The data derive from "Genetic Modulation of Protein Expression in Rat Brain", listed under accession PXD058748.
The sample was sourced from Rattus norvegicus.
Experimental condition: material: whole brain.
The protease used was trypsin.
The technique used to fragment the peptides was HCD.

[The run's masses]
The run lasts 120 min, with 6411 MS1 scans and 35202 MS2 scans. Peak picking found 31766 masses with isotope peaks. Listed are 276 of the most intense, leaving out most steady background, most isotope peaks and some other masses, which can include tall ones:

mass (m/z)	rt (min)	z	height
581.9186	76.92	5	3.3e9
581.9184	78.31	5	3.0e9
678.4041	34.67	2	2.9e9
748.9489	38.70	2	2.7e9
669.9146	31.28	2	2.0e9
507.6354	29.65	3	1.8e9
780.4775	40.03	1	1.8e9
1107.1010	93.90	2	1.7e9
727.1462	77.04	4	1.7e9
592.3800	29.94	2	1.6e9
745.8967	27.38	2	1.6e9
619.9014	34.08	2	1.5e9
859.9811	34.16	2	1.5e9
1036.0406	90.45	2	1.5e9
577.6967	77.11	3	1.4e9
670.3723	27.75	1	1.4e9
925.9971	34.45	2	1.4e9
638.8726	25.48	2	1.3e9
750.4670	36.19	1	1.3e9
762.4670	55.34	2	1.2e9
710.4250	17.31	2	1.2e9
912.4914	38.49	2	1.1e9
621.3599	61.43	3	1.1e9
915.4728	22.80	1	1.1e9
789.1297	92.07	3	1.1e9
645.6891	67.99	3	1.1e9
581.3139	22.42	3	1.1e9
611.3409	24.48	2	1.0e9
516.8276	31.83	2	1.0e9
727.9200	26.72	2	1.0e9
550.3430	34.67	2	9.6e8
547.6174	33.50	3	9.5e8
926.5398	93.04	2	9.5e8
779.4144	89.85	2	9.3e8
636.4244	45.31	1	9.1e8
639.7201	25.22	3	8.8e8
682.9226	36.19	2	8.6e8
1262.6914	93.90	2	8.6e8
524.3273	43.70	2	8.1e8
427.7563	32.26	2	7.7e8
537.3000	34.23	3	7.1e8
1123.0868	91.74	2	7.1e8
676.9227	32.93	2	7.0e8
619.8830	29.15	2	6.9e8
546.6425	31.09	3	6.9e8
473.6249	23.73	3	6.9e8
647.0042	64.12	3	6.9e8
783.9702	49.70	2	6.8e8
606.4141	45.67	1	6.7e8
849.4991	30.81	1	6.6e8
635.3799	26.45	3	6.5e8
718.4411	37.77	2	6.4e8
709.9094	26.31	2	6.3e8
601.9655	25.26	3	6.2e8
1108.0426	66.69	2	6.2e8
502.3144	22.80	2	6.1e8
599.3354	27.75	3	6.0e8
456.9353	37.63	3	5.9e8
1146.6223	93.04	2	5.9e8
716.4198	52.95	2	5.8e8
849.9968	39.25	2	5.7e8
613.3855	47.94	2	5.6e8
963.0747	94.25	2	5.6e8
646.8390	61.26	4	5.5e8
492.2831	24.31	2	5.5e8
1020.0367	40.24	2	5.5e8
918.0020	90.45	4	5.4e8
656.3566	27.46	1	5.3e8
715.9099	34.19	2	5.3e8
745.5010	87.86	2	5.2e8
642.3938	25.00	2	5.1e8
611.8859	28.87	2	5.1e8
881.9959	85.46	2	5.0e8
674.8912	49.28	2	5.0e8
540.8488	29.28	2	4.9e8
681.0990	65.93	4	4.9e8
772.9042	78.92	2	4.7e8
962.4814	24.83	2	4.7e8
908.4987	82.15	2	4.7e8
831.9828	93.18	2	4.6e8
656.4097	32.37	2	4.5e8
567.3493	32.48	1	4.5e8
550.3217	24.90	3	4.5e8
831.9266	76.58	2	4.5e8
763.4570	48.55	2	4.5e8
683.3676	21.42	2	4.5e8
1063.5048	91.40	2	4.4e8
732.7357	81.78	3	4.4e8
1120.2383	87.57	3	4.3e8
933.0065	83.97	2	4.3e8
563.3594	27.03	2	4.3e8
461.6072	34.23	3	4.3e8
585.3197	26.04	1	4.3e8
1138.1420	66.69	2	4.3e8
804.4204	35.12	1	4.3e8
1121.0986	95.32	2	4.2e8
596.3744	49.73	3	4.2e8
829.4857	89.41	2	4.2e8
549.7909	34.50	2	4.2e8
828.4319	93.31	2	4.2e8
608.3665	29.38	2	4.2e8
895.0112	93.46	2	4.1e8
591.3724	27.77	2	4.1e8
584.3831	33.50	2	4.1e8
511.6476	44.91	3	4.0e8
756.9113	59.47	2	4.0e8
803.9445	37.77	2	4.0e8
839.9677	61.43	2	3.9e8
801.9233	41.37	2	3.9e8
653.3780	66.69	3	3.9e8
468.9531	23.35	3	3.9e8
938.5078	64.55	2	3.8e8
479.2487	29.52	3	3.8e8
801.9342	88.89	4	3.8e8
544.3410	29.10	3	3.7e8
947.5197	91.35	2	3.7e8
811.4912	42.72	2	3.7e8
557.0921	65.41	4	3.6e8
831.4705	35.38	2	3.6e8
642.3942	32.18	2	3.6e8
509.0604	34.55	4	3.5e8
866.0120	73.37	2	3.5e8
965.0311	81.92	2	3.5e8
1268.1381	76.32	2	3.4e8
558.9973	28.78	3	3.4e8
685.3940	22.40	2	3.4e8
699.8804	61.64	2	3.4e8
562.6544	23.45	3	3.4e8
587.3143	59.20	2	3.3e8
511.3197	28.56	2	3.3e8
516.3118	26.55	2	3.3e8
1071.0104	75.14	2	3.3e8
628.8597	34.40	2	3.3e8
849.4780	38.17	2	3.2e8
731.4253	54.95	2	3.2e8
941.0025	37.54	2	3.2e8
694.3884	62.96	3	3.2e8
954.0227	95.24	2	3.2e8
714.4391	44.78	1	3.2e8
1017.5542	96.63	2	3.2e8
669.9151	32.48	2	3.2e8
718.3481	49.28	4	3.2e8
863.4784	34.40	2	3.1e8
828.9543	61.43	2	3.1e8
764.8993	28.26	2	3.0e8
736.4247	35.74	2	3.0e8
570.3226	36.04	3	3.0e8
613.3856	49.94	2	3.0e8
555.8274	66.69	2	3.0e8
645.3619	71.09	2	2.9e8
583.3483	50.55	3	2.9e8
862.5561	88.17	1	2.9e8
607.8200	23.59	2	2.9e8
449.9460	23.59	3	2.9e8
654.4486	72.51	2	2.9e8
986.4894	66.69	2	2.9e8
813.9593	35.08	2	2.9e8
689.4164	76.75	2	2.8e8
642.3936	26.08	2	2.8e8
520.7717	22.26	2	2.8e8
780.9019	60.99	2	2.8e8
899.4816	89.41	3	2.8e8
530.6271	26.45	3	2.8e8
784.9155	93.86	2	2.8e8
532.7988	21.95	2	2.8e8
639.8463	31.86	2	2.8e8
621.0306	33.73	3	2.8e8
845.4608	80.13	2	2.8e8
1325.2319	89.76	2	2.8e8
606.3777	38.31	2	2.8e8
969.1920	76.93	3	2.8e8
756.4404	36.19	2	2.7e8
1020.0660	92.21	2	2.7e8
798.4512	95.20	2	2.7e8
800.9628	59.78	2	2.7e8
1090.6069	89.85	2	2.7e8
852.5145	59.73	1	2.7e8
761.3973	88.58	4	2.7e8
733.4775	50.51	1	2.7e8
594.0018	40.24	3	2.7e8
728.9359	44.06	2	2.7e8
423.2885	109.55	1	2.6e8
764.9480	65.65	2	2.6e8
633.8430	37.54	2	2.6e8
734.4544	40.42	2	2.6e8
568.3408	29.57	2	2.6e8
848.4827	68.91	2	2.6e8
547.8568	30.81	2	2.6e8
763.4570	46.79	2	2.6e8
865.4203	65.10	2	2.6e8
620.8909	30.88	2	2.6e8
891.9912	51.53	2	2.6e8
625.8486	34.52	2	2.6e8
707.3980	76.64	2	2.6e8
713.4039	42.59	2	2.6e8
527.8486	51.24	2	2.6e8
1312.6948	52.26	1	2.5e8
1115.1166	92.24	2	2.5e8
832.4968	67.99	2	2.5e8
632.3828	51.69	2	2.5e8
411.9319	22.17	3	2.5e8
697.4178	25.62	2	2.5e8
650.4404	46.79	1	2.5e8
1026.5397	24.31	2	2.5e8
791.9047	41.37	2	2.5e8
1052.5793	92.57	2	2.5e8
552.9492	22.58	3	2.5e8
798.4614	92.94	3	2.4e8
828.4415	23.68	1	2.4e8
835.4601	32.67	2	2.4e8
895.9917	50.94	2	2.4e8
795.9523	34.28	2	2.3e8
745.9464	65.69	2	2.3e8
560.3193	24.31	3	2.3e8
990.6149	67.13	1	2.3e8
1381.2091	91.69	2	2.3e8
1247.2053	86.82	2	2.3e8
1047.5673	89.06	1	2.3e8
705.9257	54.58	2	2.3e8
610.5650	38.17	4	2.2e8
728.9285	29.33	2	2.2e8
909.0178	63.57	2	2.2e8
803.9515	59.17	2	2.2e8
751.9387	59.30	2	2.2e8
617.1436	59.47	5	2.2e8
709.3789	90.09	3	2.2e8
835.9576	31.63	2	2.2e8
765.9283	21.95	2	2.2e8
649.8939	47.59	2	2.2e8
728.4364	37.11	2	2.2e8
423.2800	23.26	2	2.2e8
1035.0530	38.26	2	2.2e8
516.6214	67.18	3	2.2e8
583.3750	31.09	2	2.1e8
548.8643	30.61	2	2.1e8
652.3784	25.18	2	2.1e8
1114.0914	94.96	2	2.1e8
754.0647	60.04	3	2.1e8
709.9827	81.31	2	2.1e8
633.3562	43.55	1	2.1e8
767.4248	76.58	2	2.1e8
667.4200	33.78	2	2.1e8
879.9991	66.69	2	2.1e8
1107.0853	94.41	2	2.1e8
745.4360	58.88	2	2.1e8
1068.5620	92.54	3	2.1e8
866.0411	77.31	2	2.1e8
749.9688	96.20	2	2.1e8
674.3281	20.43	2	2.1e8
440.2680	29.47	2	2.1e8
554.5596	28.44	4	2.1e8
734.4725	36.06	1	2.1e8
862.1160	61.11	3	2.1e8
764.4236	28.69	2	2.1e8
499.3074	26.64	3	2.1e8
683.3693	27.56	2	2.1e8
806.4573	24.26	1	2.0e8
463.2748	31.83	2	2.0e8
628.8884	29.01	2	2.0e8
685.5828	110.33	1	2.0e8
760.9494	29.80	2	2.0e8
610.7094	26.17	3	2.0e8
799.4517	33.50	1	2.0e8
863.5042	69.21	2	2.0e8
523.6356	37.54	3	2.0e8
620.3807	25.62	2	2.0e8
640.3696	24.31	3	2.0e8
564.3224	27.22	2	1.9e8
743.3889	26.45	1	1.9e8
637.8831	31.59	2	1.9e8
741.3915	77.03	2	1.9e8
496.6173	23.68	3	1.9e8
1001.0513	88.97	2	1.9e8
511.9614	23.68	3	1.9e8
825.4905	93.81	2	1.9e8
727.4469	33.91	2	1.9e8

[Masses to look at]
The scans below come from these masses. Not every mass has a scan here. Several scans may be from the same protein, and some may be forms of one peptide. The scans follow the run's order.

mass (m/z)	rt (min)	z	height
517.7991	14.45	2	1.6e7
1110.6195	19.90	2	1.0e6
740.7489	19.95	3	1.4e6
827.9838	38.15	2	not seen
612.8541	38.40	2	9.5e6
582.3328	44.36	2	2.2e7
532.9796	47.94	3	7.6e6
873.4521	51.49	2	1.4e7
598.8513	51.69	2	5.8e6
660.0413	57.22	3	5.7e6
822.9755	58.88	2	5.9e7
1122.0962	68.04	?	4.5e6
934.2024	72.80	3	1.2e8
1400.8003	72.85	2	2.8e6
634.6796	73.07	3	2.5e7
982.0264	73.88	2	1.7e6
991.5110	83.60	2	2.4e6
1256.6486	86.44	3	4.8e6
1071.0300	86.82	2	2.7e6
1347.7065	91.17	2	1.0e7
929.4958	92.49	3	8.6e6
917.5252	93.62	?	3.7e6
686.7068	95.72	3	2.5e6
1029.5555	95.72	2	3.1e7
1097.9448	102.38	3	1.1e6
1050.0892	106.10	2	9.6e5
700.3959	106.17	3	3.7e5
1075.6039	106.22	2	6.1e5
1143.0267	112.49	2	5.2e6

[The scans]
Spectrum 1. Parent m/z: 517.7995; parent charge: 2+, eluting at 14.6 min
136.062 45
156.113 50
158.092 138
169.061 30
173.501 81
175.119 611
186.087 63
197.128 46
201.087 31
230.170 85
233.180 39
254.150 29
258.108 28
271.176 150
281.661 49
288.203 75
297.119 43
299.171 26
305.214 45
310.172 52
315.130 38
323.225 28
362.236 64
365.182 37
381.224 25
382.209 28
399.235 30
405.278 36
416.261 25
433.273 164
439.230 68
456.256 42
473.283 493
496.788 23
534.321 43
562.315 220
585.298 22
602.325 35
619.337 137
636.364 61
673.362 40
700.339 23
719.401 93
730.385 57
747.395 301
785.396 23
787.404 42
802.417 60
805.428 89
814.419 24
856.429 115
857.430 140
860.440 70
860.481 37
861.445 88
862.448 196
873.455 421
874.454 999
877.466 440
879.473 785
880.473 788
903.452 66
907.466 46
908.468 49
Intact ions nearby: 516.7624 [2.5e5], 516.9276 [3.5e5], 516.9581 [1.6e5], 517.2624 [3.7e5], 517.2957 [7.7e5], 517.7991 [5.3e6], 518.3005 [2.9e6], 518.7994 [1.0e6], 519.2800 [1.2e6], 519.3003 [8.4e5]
Top hit: (tmtpro)-GAEGQLR
Estimated confidence: 0.85
Runners-up: (tmtpro)-GAEGQIR (prob. 0.15)
Source protein: Receptor-type tyrosine-protein phosphatase N2 (Ptprn2, Q63475)
What each peak is under the best match: 175.119: y1, 473.283: y4, 747.395: b5, 562.315: b3, 433.273: b2, 271.176: y2-NH3, 158.092: y1-NH3, 619.337: b4, 719.401: a5, 288.203: y2, 362.236: b1, 305.214: tag ion, 534.321: a3, 297.119: internal-EGQ-H2O, 456.256: y4-NH3, 673.362: y6, 315.130: internal-EGQ, 860.481: b6, 405.278: a2, 602.325: y5, 399.235: y3-NH3, 258.108: internal-AEG, 299.171: internal-GQL, 416.261: y3, 585.298: y5-NH3

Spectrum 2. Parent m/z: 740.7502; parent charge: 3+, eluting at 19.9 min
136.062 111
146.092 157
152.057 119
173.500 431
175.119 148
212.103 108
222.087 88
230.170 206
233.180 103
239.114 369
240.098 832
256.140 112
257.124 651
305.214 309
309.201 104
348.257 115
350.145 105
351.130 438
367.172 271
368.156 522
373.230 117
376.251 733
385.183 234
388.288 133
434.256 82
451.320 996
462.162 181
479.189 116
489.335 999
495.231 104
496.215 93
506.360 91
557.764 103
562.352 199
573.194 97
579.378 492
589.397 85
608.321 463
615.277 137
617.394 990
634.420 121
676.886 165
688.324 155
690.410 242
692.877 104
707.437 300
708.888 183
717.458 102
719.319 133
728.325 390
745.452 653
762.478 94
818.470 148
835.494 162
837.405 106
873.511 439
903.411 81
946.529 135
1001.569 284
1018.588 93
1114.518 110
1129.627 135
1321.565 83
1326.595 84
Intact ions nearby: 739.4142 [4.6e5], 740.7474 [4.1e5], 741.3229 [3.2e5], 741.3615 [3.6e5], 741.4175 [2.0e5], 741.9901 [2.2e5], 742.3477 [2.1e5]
Top hit: (tmtpro)-ALQQQQQQQQQQK(tmtpro)
Estimated confidence: 0.99
Source protein: GRB10 interacting GYF protein 2 (Gigyf2, A0A096MKC0)
What each peak is: 489.335: b2, 451.320: y1, 617.394: b3, 376.251: b1, 745.452: b4, 257.124: internal-QQ, 579.378: y2, 873.511: b5, 305.214: tag ion, 707.437: y3, 1001.569: b6, 690.410: y3-NH3, 385.183: internal-QQQ, 562.352: y2-NH3, 835.494: y4, 818.470: y4-NH3, 1129.627: b7, 946.529: y5-NH3, 348.257: a1, 717.458: a4, 589.397: a3

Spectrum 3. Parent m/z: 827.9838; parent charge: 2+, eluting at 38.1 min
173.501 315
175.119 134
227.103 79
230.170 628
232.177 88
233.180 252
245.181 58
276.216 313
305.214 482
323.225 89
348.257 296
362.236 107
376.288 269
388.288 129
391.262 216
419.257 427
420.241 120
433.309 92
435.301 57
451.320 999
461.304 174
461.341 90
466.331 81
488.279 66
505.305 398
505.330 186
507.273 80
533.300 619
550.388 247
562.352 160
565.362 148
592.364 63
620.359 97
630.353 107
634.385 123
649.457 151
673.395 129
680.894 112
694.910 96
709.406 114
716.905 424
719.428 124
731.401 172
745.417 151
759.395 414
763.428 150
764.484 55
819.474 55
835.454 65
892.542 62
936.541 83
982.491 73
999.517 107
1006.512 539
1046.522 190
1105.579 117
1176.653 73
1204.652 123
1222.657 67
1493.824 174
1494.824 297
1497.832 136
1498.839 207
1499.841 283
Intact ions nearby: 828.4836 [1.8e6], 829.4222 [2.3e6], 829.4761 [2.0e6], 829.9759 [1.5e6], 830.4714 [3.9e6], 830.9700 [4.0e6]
Top hit: (tmtpro)-DSIVSNANVK(tmtpro)
Estimated confidence: 0.99
Source protein: Probable JmjC domain-containing histone demethylation protein 2C (Jmjd1c, A0A8I5ZN85)
What each peak is: 451.320: y1, 305.214: tag ion, 550.388: y2, 719.428: b4, 1204.652: b9, 420.241: b1, 1105.579: b8, 620.359: b3, 433.309: y1-H2O, 936.541: y6, 507.273: b2, 1176.653: a9, 592.364: a3, 819.474: precursor-NH3^2+

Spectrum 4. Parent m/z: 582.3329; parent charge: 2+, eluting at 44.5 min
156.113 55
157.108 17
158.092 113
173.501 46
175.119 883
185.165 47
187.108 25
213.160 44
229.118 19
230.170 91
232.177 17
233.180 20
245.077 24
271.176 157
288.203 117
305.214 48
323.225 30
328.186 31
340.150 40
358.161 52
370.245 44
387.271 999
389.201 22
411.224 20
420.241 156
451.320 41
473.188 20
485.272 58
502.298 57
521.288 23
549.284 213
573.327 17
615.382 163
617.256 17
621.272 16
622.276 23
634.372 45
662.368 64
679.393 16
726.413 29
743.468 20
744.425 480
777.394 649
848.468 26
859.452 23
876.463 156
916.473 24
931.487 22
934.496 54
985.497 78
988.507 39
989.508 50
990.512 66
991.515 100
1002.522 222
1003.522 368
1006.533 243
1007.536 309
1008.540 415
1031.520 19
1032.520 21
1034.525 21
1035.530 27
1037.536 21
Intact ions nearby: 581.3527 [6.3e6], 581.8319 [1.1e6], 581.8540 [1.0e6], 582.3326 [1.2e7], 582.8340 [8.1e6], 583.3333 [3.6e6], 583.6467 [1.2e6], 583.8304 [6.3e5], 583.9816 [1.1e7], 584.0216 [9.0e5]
Top hit: (tmtpro)-DEIDVLR
Estimated confidence: 0.99
Source protein: Protein Hook homolog 3 (Hook3, A0A8I5ZWS4)
What each peak is: 387.271: y3, 175.119: y1, 777.394: b4, 744.425: y6, 549.284: b2, 615.382: y5, 271.176: y2-NH3, 876.463: b5, 420.241: b1, 288.203: y2, 158.092: y1-NH3, 662.368: b3, 485.272: y4-NH3, 502.298: y4, 358.161: internal-EID, 305.214: tag ion, 185.165: internal-VL-CO, 634.372: a3, 370.245: y3-NH3, 213.160: internal-VL, 340.150: internal-EID-H2O, 328.186: internal-IDV, 726.413: y6-H2O, 848.468: a5, 521.288: a2, 229.118: internal-ID, 573.327: precursor-H2O^2+, 157.108: y1-H2O

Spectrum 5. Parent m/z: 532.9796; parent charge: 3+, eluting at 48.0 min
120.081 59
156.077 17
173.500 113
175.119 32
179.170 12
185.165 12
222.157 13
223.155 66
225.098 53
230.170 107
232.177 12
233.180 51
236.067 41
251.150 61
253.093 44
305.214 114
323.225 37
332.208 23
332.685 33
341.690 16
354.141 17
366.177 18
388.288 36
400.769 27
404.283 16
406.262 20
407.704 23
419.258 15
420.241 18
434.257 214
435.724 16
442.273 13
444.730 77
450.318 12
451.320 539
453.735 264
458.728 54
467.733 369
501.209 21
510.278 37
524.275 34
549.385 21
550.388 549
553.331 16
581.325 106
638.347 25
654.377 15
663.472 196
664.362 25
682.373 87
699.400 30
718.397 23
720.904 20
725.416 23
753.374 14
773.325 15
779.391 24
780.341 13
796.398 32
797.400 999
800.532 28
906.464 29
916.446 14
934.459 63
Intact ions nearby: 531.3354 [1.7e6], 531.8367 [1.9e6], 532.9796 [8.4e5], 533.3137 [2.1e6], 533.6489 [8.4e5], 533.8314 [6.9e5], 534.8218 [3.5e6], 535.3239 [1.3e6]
Top hit: (tmtpro)-EFTDHLVK(tmtpro)
Estimated confidence: 0.99
Source protein: Small ribosomal subunit protein uS5 (Rps2, P27952)
What each peak is: 797.400: b4, 550.388: y2, 451.320: y1, 467.733: b5^2+, 434.257: b1, 663.472: y3, 305.214: tag ion, 581.325: b2, 682.373: b3, 223.155: internal-HL-CO, 934.459: b5, 251.150: internal-HL, 120.081: imm. F, 458.728: b5-H2O^2+, 225.098: internal-DH-CO, 253.093: internal-DH, 524.275: b6^2+, 906.464: a5, 800.532: y4, 400.769: y4^2+, 664.362: b3-H2O, 779.391: b4-H2O, 501.209: internal-FTDH, 406.262: a1, 366.177: internal-DHL, 354.141: internal-TDH, 553.331: a2, 654.377: a3, 916.446: b5-H2O

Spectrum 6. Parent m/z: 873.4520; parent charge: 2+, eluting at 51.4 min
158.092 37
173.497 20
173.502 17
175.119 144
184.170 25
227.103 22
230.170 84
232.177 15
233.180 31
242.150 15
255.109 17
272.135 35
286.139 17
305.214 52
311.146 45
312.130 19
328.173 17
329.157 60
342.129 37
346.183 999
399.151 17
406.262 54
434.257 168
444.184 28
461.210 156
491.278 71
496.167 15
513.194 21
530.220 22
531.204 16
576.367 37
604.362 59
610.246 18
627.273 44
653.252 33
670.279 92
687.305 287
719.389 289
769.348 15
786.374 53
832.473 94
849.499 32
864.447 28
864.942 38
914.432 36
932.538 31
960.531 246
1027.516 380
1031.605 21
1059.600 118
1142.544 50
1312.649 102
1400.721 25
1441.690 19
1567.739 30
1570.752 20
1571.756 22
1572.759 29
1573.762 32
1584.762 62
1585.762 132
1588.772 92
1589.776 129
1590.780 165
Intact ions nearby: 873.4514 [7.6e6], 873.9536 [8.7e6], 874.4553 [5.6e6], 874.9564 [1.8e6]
Top hit: (tmtpro)-EGLDLQVPEDGNR
Estimated confidence: 0.99
Source protein: Calsyntenin-1 (Clstn1, Q6Q0N0)
What each peak is: 346.183: y3, 1027.516: y9, 719.389: b4, 687.305: y6, 960.531: b6, 434.257: b1, 461.210: y4, 175.119: y1, 1059.600: b7, 1312.649: y12, 832.473: b5, 670.279: y6-NH3, 491.278: b2, 329.157: y3-NH3, 604.362: b3, 406.262: a1, 786.374: y7, 305.214: tag ion, 1142.544: y10, 864.942: precursor-NH3^2+, 576.367: a3, 342.129: internal-PED, 158.092: y1-NH3, 914.432: y8, 272.135: y2-NH3, 932.538: a6, 864.447: precursor-H2O^2+, 444.184: y4-NH3, 1400.721: b10, 227.103: internal-PE, 513.194: internal-PEDGN, 1031.605: a7, 286.139: internal-GLD, 328.173: y3-H2O, 399.151: internal-PEDG, 769.348: y7-NH3, 242.150: internal-LQ

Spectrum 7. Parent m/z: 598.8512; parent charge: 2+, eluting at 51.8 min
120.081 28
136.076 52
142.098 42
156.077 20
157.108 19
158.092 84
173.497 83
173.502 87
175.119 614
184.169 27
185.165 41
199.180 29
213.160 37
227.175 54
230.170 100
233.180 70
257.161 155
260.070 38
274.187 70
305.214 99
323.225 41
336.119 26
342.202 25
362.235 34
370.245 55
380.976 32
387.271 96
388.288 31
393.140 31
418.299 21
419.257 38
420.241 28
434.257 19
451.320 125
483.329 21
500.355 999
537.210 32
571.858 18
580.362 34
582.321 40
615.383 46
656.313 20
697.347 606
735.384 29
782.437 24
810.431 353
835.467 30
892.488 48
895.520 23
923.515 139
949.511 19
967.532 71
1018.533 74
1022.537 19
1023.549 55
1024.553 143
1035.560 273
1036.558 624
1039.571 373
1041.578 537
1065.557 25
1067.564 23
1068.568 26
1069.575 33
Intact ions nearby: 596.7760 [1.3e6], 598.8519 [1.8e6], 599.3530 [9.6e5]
Top hit: (tmtpro)-GGYDLLVR
Estimated confidence: 0.99
Source protein: Coatomer subunit gamma (Copg2, A0ABK0L4I3)
What each peak is: 500.355: y4, 175.119: y1, 697.347: b4, 810.431: b5, 257.161: y2-NH3, 923.515: b6, 305.214: tag ion, 387.271: y3, 158.092: y1-NH3, 274.187: y2, 370.245: y3-NH3, 227.175: internal-LL, 136.076: imm. Y, 615.383: y5, 185.165: internal-LV-CO, 582.321: b3, 419.257: b2, 213.160: internal-LV, 362.235: b1, 835.467: y7, 199.180: internal-LL-CO, 336.119: internal-GYD, 342.202: internal-DLL, 782.437: a5, 895.520: a6, 483.329: y4-NH3, 157.108: y1-H2O

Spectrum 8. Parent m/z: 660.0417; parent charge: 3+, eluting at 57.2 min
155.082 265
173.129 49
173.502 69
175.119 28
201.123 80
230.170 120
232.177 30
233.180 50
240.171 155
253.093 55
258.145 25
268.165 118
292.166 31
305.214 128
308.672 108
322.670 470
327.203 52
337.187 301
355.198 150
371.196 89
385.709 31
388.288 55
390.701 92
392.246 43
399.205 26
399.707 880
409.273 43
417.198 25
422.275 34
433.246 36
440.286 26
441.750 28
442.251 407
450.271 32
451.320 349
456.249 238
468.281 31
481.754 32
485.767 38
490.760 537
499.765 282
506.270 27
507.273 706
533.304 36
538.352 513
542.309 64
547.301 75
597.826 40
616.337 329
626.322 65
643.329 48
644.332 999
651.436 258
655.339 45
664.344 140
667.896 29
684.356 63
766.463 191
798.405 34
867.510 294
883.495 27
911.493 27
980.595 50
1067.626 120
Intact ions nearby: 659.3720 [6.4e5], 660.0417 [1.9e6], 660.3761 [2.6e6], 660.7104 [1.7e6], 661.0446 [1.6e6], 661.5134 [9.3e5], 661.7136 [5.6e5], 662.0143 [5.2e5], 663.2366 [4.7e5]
Top hit: (tmtpro)-SDHPGISITDLSK(tmtpro)
Estimated confidence: 0.99
Source protein: FACT complex subunit SSRP1 (Ssrp1, Q04931)
What each peak is: 644.332: b3, 399.707: b5^2+, 507.273: b2, 490.760: b7-H2O^2+, 538.352: y2, 322.670: b3^2+, 451.320: y1, 616.337: a3, 867.510: y5, 499.765: b7^2+, 155.082: internal-PG, 651.436: y3, 456.249: b6^2+, 766.463: y4, 355.198: internal-PGIS, 664.344: b10^2+, 305.214: tag ion, 1067.626: y7, 268.165: internal-PGI, 390.701: b5-H2O^2+, 371.196: b4^2+, 201.123: internal-IS, 547.301: b8-H2O^2+, 626.322: b3-H2O, 253.093: internal-DH, 980.595: y6, 173.129: internal-IS-CO, 655.339: b10-H2O^2+, 392.246: b1, 597.826: b9-H2O^2+, 798.405: b5, 468.281: internal-PGISI, 667.896: y10^2+, 883.495: a6, 911.493: b6, 258.145: internal-GIS, 417.198: internal-SITD

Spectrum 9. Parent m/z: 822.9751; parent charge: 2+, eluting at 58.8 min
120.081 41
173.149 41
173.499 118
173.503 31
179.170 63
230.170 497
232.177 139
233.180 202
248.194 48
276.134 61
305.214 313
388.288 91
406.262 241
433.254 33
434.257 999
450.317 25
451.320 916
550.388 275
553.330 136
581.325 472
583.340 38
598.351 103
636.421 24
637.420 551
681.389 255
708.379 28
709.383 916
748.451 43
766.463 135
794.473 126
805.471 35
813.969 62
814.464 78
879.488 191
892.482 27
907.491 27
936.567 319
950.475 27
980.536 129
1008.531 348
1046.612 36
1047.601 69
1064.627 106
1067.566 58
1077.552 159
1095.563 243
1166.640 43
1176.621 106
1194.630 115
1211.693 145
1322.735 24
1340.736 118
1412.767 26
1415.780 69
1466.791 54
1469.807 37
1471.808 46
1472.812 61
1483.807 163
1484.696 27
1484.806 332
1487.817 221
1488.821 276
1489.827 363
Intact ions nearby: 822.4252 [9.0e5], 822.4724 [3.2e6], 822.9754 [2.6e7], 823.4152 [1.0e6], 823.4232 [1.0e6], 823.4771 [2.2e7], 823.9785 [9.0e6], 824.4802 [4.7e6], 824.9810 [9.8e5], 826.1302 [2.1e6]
Top hit: (tmtpro)-EFQLGESVK(tmtpro)
Estimated confidence: 0.99
Source protein: Guanine nucleotide-binding protein subunit alpha-12 (Gna12, Q63210) (or a close relative)
What each peak is: 434.257: b1, 451.320: y1, 709.383: b3, 637.420: y3, 581.325: b2, 1008.531: b6, 936.567: y6, 305.214: tag ion, 550.388: y2, 681.389: a3, 1095.563: b7, 406.262: a1, 879.488: b5, 1077.552: b7-H2O, 1211.693: y8, 553.330: a2, 766.463: y4, 980.536: a6, 1194.630: b8, 1064.627: y7, 1176.621: b8-H2O, 814.464: precursor-NH3^2+, 1047.601: y7-NH3, 813.969: precursor-H2O^2+, 276.134: internal-FQ, 1067.566: a7, 1166.640: a8, 748.451: y4-H2O, 120.081: imm. F, 1046.612: y7-H2O, 805.471: y5-H2O

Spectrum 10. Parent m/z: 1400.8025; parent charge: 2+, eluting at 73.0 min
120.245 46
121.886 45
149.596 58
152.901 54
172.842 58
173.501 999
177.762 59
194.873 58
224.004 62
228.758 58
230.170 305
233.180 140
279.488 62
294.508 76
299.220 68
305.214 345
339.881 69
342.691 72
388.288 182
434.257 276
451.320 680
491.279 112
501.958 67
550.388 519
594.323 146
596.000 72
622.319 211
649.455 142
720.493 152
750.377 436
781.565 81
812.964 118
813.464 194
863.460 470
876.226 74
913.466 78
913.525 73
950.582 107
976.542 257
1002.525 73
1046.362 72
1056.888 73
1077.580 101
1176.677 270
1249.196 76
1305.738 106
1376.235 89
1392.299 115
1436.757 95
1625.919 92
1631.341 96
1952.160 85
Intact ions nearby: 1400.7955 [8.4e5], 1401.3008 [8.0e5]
Top hit: (tmtpro)-EGMQLISEK(tmtpro)PETEAVVK(tmtpro)
Estimated confidence: 0.99
Source protein: Spectrin beta chain (Sptbn1, A6JQC5)
What each peak is: 451.320: y1, 550.388: y2, 863.460: b5, 750.377: b4, 305.214: tag ion, 434.257: b1, 1176.677: y8, 976.542: b6, 622.319: b3, 813.464: b9^2+ 13C, 720.493: y4, 594.323: a3, 649.455: y3, 812.964: b9^2+, 1392.299: precursor-NH3^2+, 491.279: b2, 950.582: y6

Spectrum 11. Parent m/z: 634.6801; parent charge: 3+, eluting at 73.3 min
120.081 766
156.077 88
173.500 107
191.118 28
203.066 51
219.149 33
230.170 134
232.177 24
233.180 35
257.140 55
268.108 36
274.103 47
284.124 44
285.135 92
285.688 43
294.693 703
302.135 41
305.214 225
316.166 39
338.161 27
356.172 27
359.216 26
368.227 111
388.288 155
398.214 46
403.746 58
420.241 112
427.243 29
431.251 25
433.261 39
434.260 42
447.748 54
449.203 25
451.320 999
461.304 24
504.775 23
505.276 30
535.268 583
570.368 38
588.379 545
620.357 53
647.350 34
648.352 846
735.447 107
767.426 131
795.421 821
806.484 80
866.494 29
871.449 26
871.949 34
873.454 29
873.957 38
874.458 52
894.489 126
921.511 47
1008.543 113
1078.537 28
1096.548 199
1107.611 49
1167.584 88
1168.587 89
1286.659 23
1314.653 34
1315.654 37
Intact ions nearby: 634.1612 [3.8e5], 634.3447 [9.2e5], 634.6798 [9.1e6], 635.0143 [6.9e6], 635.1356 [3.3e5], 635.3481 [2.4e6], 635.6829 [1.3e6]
Top hit: (tmtpro)-DDLFVSDAFHK(tmtpro)
Estimated confidence: 0.99
Source protein: Antithrombin-III (rCG_45963, A6ID68)
What each peak is: 451.320: y1, 648.352: b3, 795.421: b4, 120.081: imm. F, 294.693: y2^2+, 535.268: b2, 588.379: y2, 305.214: tag ion, 1096.548: b7, 767.426: a4, 894.489: b5, 1008.543: y6, 420.241: b1, 368.227: y3^2+, 735.447: y3, 285.135: internal-FH, 1168.587: b8 13C, 1167.584: b8, 806.484: y4, 403.746: y4^2+, 257.140: internal-FH-CO, 620.357: a3, 203.066: internal-SD, 1107.611: y7, 274.103: internal-SDA, 921.511: y5, 284.124: internal-VSD-H2O, 302.135: internal-VSD, 570.368: y2-H2O, 1315.654: b9 13C, 1314.653: b9, 866.494: a5, 1078.537: b7-H2O, 356.172: internal-AFH, 449.203: internal-FVSD, 504.775: y6^2+, 1286.659: a9

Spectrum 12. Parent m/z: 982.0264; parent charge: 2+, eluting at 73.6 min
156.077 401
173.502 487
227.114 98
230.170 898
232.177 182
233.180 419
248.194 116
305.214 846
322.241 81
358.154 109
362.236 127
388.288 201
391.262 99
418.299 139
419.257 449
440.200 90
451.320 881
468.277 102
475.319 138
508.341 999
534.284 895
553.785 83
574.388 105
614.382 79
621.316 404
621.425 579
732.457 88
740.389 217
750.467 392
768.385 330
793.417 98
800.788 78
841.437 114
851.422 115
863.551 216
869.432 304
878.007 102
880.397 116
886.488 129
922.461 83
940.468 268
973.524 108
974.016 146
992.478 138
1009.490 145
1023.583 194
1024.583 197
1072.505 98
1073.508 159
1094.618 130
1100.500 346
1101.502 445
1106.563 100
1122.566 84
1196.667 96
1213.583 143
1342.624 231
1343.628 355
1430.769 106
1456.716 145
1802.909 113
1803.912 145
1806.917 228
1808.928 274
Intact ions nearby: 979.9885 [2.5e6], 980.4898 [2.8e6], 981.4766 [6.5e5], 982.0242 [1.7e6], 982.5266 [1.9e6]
Top hit: (tmtpro)-NDSFTAC(cam)IELGK(tmtpro)
Estimated confidence: 0.99
Source protein: Spectrin beta chain (Sptbn1, A6JQC5)
What each peak is: 508.341: y2, 534.284: b2, 451.320: y1, 305.214: tag ion, 621.425: y3, 419.257: b1, 1101.502: b7 13C, 621.316: b3, 750.467: y4, 1343.628: b9 13C, 1100.500: b7, 768.385: b4, 869.432: b5, 940.468: b6, 1342.624: b9, 740.389: a4, 863.551: y5, 1024.583: y6 13C, 1023.583: y6, 1213.583: b8, 1094.618: y7, 851.422: b5-H2O, 841.437: a5, 391.262: a1, 1072.505: a7, 732.457: y4-H2O, 922.461: b6-H2O

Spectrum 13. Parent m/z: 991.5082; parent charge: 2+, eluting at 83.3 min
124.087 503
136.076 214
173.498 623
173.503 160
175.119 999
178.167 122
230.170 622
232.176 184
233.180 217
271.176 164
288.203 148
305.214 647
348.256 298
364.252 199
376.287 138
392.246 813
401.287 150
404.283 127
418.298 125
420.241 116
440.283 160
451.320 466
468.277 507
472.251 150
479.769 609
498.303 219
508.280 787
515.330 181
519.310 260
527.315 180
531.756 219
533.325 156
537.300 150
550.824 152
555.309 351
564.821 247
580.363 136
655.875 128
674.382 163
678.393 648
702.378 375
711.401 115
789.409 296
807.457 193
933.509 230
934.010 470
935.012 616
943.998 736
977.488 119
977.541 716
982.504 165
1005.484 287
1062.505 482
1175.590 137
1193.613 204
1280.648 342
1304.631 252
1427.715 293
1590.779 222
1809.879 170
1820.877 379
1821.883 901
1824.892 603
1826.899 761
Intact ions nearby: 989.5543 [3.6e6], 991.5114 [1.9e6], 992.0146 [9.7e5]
Top hit: (tmtpro)-SYFSSEGIEYNIIR
Estimated confidence: 0.99
Source protein: Glucosylceramidase (Gba1, B2RYC9)
What each peak is: 175.119: y1, 392.246: b1, 977.541: y8, 678.393: y5, 305.214: tag ion, 1062.505: b7, 702.378: b3, 555.309: b2, 1280.648: y11, 789.409: b4, 1427.715: y12, 1005.484: b6, 1304.631: b9, 1590.779: y13, 498.303: y4-NH3, 136.076: imm. Y, 1193.613: y10, 364.252: a1, 515.330: y4, 527.315: a2, 982.504: precursor-H2O^2+, 271.176: y2-NH3, 674.382: a3, 537.300: b2-H2O, 401.287: y3, 288.203: y2, 1175.590: b8, 977.488: a6

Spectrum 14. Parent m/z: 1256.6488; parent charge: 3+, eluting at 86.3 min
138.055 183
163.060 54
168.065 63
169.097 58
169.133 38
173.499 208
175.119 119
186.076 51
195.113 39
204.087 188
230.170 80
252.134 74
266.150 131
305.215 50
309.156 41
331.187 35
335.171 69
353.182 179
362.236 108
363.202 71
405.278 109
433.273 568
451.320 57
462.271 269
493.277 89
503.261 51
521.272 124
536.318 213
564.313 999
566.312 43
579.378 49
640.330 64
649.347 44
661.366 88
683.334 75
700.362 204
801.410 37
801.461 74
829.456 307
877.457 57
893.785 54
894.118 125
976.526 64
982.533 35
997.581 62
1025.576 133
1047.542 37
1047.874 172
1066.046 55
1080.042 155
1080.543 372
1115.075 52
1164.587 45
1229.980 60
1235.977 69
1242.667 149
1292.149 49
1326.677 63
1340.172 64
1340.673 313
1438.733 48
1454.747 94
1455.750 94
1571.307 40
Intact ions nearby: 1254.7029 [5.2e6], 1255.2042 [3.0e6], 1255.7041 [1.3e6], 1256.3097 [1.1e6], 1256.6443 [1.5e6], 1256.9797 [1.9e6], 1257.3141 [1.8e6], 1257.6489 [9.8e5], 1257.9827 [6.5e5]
Top hit: (tmtpro)-GAMPPAPVPPGTPAPPGPAAMM(ox)PDGTLGLTPPTTER
Estimated confidence: 0.45
Runners-up: (tmtpro)-GAMPPAPVPPGTPAPPGPAAM(ox)MPDGTLGLTPPTTER (prob. 0.40)
Source protein: Non-POU domain-containing octamer-binding protein (Nono, Q5FVM4)
What each peak is under the best match: 564.313: b3, 433.273: b2, 1340.673: y13-NH3, 829.456: b6, 462.271: internal-PPAPV, 536.318: a3, 700.362: y6, 353.182: internal-PPGT, 1242.667: y12, 1025.576: b8, 266.150: internal-PPA, 521.272: internal-PPGTPA, 175.119: y1, 405.278: a2, 362.236: b1, 1455.750: y14 13C, 1454.747: y14, 661.366: b4, 683.334: y6-NH3, 801.461: a6, 252.134: internal-PPG, 363.202: internal-PPAP, 997.581: a8, 169.097: internal-PA, 305.215: tag ion, 195.113: internal-PP, 801.410: y7

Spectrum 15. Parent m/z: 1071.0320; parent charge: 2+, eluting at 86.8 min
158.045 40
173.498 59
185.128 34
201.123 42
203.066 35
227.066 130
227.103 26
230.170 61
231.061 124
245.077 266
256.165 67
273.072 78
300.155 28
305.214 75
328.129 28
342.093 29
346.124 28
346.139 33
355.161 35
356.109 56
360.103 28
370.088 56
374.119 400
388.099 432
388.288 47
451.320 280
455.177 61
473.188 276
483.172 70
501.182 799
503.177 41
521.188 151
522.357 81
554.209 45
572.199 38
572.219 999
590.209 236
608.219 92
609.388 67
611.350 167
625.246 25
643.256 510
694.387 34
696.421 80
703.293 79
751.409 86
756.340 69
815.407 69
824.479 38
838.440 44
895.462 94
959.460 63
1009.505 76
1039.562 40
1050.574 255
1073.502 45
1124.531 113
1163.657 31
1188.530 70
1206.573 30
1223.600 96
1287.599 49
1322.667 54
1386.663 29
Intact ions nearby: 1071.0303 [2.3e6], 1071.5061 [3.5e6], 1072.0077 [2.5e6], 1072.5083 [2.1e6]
Top hit: (ac)-SDEFSLADALPEQSSAK(tmtpro)
Estimated confidence: 0.99
Source protein: MAPK-interacting and spindle-stabilizing protein-like (Mapk1ip1l, A6KE44)
What each peak is: 374.119: b3, 451.320: y1, 245.077: b2, 1050.574: y7, 590.209: b5-H2O, 521.188: b4, 227.066: b2-H2O, 608.219: b5, 522.357: y2, 696.421: y4, 703.293: b6-H2O, 305.214: tag ion, 609.388: y3, 356.109: b3-H2O, 503.177: b4-H2O, 824.479: y5, 355.161: internal-PEQ, 1163.657: y8, 300.155: internal-LAD, 346.124: a3

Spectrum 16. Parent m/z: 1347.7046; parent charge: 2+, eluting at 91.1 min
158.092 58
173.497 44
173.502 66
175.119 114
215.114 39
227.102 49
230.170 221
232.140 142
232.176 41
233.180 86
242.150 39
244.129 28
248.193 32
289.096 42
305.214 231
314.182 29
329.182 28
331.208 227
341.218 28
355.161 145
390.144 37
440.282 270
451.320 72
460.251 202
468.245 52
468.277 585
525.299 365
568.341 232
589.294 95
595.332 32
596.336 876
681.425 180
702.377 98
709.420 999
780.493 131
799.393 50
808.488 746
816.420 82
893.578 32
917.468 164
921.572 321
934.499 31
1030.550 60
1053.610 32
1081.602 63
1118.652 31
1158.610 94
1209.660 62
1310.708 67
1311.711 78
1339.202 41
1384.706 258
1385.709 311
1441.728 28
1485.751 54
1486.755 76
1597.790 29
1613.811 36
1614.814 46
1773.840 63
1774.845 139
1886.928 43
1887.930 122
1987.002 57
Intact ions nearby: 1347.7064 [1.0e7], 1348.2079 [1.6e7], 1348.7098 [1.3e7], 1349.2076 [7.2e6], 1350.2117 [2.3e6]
Top hit: (tmtpro)-YGALVIC(cam)QTPEQITNLEEVGR
Estimated confidence: 0.99
Source protein: Elongation factor Ts, mitochondrial (Tsfm, Q9QYU2)
What each peak is: 709.420: b4, 596.336: b3, 808.488: b5, 468.277: b1, 525.299: b2, 921.572: b6, 1385.709: y12 13C, 440.282: a1, 1384.706: y12, 568.341: a3, 305.214: tag ion, 331.208: y3, 460.251: y4, 681.425: a4, 917.468: y8, 355.161: internal-PEQ, 232.140: y2, 780.493: a5, 175.119: y1, 702.377: y6, 589.294: y5, 1158.610: y10, 816.420: y7, 1311.711: b9 13C, 1486.755: y13 13C, 1310.708: b9, 1773.840: y15, 1081.602: b7, 1209.660: b8, 1030.550: y9, 158.092: y1-NH3, 1485.751: y13, 468.245: internal-PEQI, 799.393: y7-NH3, 227.102: internal-PE, 1614.814: y14 13C, 1886.928: y16, 289.096: internal-C(cam)Q, 1339.202: precursor-NH3^2+, 242.150: internal-QI, 215.114: y2-NH3, 390.144: internal-C(cam)QT, 1613.811: y14, 1053.610: a7, 893.578: a6, 314.182: y3-NH3, 341.218: internal-GALV, 329.182: internal-ITN

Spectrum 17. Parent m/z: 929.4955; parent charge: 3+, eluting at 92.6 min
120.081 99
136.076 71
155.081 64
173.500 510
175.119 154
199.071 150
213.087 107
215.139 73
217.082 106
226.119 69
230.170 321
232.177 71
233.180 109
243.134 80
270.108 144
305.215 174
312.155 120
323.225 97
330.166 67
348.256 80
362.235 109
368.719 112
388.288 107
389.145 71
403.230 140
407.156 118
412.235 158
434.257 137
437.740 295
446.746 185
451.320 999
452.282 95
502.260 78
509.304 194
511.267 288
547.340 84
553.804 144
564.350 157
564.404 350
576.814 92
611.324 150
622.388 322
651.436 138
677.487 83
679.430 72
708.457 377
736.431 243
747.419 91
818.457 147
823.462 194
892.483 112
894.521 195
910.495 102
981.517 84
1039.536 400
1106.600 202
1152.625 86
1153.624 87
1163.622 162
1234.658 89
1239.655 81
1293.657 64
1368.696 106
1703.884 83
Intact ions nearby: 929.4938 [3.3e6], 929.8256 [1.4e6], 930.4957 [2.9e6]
Top hit: (tmtpro)-GFLNSSELSELAAGPDGEGSLK(tmtpro)
Estimated confidence: 0.99
Source protein: Elongation factor Ts, mitochondrial (Tsfm, Q9QYU2)
What each peak is: 451.320: y1, 1039.536: b7, 708.457: y4, 564.404: y2, 622.388: b3, 736.431: b4, 1106.600: y8, 894.521: y6, 509.304: b2, 823.462: b5, 305.215: tag ion, 1163.622: y9, 199.071: internal-SE-H2O, 553.804: y8^2+, 270.108: internal-GPD, 651.436: y3, 312.155: internal-SEL-H2O, 892.483: b6-H2O, 362.235: b1, 213.087: internal-PD, 1368.696: b10, 217.082: internal-SE, 910.495: b6, 120.081: imm. F, 1234.658: y10, 1153.624: b8 13C, 1152.625: b8, 1239.655: b9, 243.134: internal-EL, 215.139: internal-EL-CO, 226.119: internal-AGP, 330.166: internal-SEL, 155.081: internal-GP

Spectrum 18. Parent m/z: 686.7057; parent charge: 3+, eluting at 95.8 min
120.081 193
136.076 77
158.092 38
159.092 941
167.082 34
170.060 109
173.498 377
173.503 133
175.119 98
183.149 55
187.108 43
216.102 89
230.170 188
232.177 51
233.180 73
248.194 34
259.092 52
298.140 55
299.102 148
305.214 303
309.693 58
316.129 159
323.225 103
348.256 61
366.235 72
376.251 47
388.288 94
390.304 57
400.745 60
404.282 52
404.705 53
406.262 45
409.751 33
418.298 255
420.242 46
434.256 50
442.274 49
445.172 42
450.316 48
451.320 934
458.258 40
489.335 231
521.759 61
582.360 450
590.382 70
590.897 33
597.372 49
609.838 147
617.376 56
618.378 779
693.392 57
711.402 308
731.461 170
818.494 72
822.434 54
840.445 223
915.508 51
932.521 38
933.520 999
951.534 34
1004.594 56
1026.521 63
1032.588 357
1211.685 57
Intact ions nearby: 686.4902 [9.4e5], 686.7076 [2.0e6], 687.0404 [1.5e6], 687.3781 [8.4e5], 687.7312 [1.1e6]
Top hit: (tmtpro)-LAEISDVWEEMK(tmtpro)
Estimated confidence: 0.99
Source protein: Spectrin beta chain (Sptbn1, A6JQC5)
What each peak is: 933.520: b6, 159.092: imm. W, 451.320: y1, 618.378: b3, 582.360: y2, 1032.588: b7, 711.402: y3, 305.214: tag ion, 418.298: b1, 489.335: b2, 840.445: y4, 731.461: b4, 316.129: internal-WE, 818.494: b5, 590.382: a3, 1026.521: y5, 390.304: a1, 693.392: y3-H2O, 1004.594: a7, 822.434: y4-H2O, 259.092: internal-EE, 915.508: b6-H2O, 445.172: internal-WEE

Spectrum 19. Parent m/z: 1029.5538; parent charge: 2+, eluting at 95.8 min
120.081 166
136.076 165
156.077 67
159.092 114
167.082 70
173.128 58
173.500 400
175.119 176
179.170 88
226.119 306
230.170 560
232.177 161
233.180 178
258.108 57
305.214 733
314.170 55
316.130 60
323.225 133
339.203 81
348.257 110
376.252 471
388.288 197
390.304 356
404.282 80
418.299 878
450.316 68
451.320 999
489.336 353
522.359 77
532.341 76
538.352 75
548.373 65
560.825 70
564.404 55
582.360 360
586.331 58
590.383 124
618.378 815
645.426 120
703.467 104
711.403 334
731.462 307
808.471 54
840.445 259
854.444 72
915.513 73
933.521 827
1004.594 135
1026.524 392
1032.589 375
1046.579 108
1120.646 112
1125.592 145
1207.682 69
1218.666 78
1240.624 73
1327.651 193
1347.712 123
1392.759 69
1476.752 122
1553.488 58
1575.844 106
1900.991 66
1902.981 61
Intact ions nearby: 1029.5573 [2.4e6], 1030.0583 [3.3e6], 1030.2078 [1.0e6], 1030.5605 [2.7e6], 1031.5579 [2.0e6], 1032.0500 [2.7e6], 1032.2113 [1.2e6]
Same neutral mass as scan 18, at another charge and at about the same time. Shared peaks include scan 18's b4, b6, b7, y1, y2, y3, y4 and y5.
Top hit: (tmtpro)-LAEISDVWEEMK(tmtpro)
Estimated confidence: 0.99
Source protein: Spectrin beta chain (Sptbn1, A6JQC5)
What each peak is: 451.320: y1, 418.299: b1, 933.521: b6, 618.378: b3, 305.214: tag ion, 1026.524: y5, 1032.589: b7, 582.360: y2, 390.304: a1, 489.336: b2, 711.403: y3, 731.462: b4, 840.445: y4, 1327.651: y8, 1125.592: y6, 1004.594: a7, 590.383: a3, 1347.712: b9, 1476.752: b10, 159.092: imm. W, 703.467: a4, 1218.666: b8, 1240.624: y7, 915.513: b6-H2O, 316.130: internal-WE, 314.170: internal-AEI

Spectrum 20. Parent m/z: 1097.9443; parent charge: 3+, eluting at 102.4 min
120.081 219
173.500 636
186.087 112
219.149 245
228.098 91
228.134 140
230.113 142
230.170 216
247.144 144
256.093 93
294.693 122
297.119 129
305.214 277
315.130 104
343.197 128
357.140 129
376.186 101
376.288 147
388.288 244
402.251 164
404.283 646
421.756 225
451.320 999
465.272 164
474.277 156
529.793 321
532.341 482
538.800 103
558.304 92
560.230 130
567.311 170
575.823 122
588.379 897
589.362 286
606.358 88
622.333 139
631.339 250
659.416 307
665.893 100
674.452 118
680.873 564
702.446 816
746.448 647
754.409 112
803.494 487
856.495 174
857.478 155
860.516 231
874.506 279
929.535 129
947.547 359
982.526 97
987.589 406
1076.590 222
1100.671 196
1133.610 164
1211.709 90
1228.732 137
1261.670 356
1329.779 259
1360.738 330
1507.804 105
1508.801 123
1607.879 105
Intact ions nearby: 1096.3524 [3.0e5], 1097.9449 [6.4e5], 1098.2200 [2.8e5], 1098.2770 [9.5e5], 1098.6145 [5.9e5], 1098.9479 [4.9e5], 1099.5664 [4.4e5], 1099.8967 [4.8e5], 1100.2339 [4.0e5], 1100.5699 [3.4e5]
Top hit: (tmtpro)-VQGLTGSEGQVFVENITQLLQSAHK(tmtpro)
Estimated confidence: 0.99
Source protein: Anamorsin (Ciapin1, Q5XID1)
What each peak is: 451.320: y1, 588.379: y2, 702.446: b4, 746.448: y4, 404.283: b1, 803.494: b5, 532.341: b2, 987.589: y6, 947.547: b7, 1261.670: b10, 1360.738: b11, 659.416: y3, 589.362: b3, 874.506: y5, 305.214: tag ion, 1329.779: y9, 219.149: internal-VF-CO, 860.516: b6, 1076.590: b8, 120.081: imm. F, 1100.671: y7, 856.495: y5-H2O, 1133.610: b9, 857.478: y5-NH3, 376.288: a1, 247.144: internal-VF, 230.113: internal-TQ, 228.134: internal-QV, 1228.732: y8, 297.119: internal-EGQ-H2O, 929.535: b7-H2O, 343.197: internal-ITQ, 1508.801: b12 13C, 294.693: y2^2+, 674.452: a4, 186.087: internal-QG, 1507.804: b12, 315.130: internal-EGQ, 376.186: internal-FVE, 1211.709: y8-NH3, 606.358: y8-NH3^2+

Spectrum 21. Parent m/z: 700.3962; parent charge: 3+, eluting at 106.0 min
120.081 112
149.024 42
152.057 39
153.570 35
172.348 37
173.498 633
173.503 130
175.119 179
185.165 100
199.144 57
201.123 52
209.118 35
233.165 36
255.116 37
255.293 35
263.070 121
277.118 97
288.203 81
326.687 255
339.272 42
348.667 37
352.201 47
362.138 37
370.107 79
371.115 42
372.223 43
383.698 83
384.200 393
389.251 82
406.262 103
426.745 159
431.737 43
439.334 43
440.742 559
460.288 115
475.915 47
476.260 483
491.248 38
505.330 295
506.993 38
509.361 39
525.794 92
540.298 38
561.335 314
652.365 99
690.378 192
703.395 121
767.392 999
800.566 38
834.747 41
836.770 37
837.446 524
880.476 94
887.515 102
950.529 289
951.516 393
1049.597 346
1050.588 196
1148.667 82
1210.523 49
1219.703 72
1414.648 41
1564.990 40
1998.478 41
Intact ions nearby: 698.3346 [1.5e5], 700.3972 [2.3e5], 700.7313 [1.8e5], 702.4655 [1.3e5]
Top hit: (tmtpro)-TVM(ox)DLAVVLFETATLR
Estimated confidence: 0.99
Source protein: Endoplasmin (Hsp90b1, Q66HD0)
What each peak is: 767.392: b4, 837.446: y7, 951.516: b6, 1049.597: y9, 561.335: y5, 505.330: b2, 950.529: y8, 1050.588: b7, 690.378: y6, 175.119: y1, 263.070: internal-M(ox)D, 703.395: b4-CH4SO, 460.288: y4, 120.081: imm. F, 406.262: b1, 887.515: b6-CH4SO, 652.365: b3, 277.118: internal-FE, 880.476: b5, 1148.667: y10, 389.251: y3, 288.203: y2, 1219.703: y11, 199.144: internal-VV, 372.223: y3-NH3, 491.248: internal-LFET, 362.138: internal-VM(ox)D

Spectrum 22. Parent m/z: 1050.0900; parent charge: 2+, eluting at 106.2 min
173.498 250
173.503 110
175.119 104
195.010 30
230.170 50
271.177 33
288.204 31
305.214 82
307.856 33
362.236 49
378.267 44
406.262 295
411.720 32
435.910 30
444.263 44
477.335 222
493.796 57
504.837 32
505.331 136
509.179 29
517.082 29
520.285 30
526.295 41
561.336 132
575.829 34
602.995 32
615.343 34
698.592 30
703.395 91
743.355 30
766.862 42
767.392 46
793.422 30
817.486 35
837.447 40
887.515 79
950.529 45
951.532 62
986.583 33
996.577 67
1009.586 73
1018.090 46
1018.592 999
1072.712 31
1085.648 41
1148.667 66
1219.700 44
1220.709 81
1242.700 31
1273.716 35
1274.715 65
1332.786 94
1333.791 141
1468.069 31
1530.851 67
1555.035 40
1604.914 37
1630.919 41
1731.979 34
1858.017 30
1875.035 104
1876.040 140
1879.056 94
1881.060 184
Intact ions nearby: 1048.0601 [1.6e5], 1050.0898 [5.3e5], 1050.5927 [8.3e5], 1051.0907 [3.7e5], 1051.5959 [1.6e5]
The same neutral mass as scan 21, at another charge and at about the same time. Shared peaks include scan 21's b4, y1, y2, y5, y7, y8, y10 and y11.
Top hit: (tmtpro)-TVM(ox)DLAVVLFETATLR
Estimated confidence: 0.99
Source protein: Endoplasmin (Hsp90b1, Q66HD0)
What each peak is: 406.262: b1, 477.335: a2, 1333.791: y12 13C, 505.331: b2, 561.336: y5, 175.119: y1, 1332.786: y12, 703.395: b4-CH4SO, 305.214: tag ion, 887.515: b6-CH4SO, 1530.851: y14-CH4SO, 1148.667: y10, 767.392: b4, 1018.090: precursor-CH4SO^2+, 950.529: y8, 1219.700: y11, 378.267: a1, 1085.648: b8-CH4SO, 837.447: y7, 271.177: y2-NH3, 986.583: b7-CH4SO, 288.204: y2

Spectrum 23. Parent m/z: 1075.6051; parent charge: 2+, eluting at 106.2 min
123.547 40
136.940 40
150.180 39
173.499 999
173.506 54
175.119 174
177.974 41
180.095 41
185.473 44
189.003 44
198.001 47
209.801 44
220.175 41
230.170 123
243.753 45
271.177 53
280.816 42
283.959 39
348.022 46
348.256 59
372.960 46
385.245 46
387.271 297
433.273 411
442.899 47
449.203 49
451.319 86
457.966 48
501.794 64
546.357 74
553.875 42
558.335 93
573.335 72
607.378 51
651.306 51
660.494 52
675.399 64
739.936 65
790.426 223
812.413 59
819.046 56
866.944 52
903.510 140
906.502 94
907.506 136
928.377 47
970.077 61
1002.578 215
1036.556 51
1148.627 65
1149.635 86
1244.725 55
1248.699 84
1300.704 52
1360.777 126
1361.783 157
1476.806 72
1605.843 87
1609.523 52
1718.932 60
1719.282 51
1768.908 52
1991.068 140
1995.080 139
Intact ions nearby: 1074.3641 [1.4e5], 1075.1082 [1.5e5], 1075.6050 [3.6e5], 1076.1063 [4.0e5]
Top hit: (tmtpro)-QLEDLVIEAVYADVLR
Estimated confidence: 0.99
Source protein: COP9 signalosome subunit 7A (Cops7a, G3V8Z9)
What each peak is: 433.273: b1, 387.271: y3, 790.426: b4, 1002.578: b6, 175.119: y1, 1361.783: y12 13C, 903.510: b5, 1360.777: y12, 906.502: y8, 1149.635: y10 13C, 546.357: b2, 573.335: y5, 1148.627: y10, 675.399: b3, 271.177: y2-NH3, 449.203: internal-VYAD

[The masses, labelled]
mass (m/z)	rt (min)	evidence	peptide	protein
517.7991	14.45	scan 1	(tmtpro)-GAEGQLR	Ptprn2
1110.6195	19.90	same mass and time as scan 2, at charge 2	(tmtpro)-ALQQQQQQQQQQK(tmtpro)	Gigyf2
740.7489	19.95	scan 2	(tmtpro)-ALQQQQQQQQQQK(tmtpro)	Gigyf2
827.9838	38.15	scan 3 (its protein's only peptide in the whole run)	(tmtpro)-DSIVSNANVK(tmtpro)	Jmjd1c (rests on one peptide)
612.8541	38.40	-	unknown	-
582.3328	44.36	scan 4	(tmtpro)-DEIDVLR	Hook3
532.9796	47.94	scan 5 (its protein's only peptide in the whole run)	(tmtpro)-EFTDHLVK(tmtpro)	Rps2 (rests on one peptide)
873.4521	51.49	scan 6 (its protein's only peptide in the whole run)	(tmtpro)-EGLDLQVPEDGNR	Clstn1 (rests on one peptide)
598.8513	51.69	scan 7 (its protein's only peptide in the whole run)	(tmtpro)-GGYDLLVR	Copg2 (rests on one peptide)
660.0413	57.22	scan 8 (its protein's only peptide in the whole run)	(tmtpro)-SDHPGISITDLSK(tmtpro)	Ssrp1 (rests on one peptide)
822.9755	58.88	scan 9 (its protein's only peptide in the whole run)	(tmtpro)-EFQLGESVK(tmtpro)	Gna12 (or a close relative) (rests on one peptide)
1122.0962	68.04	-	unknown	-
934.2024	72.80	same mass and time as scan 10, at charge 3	(tmtpro)-EGMQLISEK(tmtpro)PETEAVVK(tmtpro)	Sptbn1
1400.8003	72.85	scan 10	(tmtpro)-EGMQLISEK(tmtpro)PETEAVVK(tmtpro)	Sptbn1
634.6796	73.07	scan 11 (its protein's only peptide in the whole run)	(tmtpro)-DDLFVSDAFHK(tmtpro)	Antithrombin-III (A6ID68) (rests on one peptide)
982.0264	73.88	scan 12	(tmtpro)-NDSFTAC(cam)IELGK(tmtpro)	Sptbn1
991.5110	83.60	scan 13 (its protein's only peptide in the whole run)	(tmtpro)-SYFSSEGIEYNIIR	Gba1 (rests on one peptide)
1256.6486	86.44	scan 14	(tmtpro)-GAMPPAPVPPGTPAPPGPAAMM(ox)PDGTLGLTPPTTER (site uncertain)	Nono
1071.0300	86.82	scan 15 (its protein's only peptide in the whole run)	(ac)-SDEFSLADALPEQSSAK(tmtpro)	Mapk1ip1l (rests on one peptide)
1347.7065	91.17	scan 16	(tmtpro)-YGALVIC(cam)QTPEQITNLEEVGR	Tsfm
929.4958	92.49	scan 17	(tmtpro)-GFLNSSELSELAAGPDGEGSLK(tmtpro)	Tsfm
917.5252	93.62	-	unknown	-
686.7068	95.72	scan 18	(tmtpro)-LAEISDVWEEMK(tmtpro)	Sptbn1
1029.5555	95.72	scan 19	(tmtpro)-LAEISDVWEEMK(tmtpro)	Sptbn1
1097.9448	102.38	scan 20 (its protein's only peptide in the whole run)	(tmtpro)-VQGLTGSEGQVFVENITQLLQSAHK(tmtpro)	Ciapin1 (rests on one peptide)
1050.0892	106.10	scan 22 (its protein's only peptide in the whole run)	(tmtpro)-TVM(ox)DLAVVLFETATLR	Hsp90b1 (rests on one peptide)
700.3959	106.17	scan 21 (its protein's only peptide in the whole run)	(tmtpro)-TVM(ox)DLAVVLFETATLR	Hsp90b1 (rests on one peptide)
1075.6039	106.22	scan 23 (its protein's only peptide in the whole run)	(tmtpro)-QLEDLVIEAVYADVLR	Cops7a (rests on one peptide)
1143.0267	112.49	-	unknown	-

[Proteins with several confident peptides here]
- Scans 10, 12, 18 and 19: 3 peptides of Spectrin beta chain (Sptbn1, A6JQC5). These scans cover residues 1037-1048, 1336-1352 and 1964-1975 of its 2363 residues.
- Scans 16 and 17: 2 peptides of Elongation factor Ts, mitochondrial (Tsfm, Q9QYU2). These scans cover residues 161-182 and 233-253 of its 324 residues.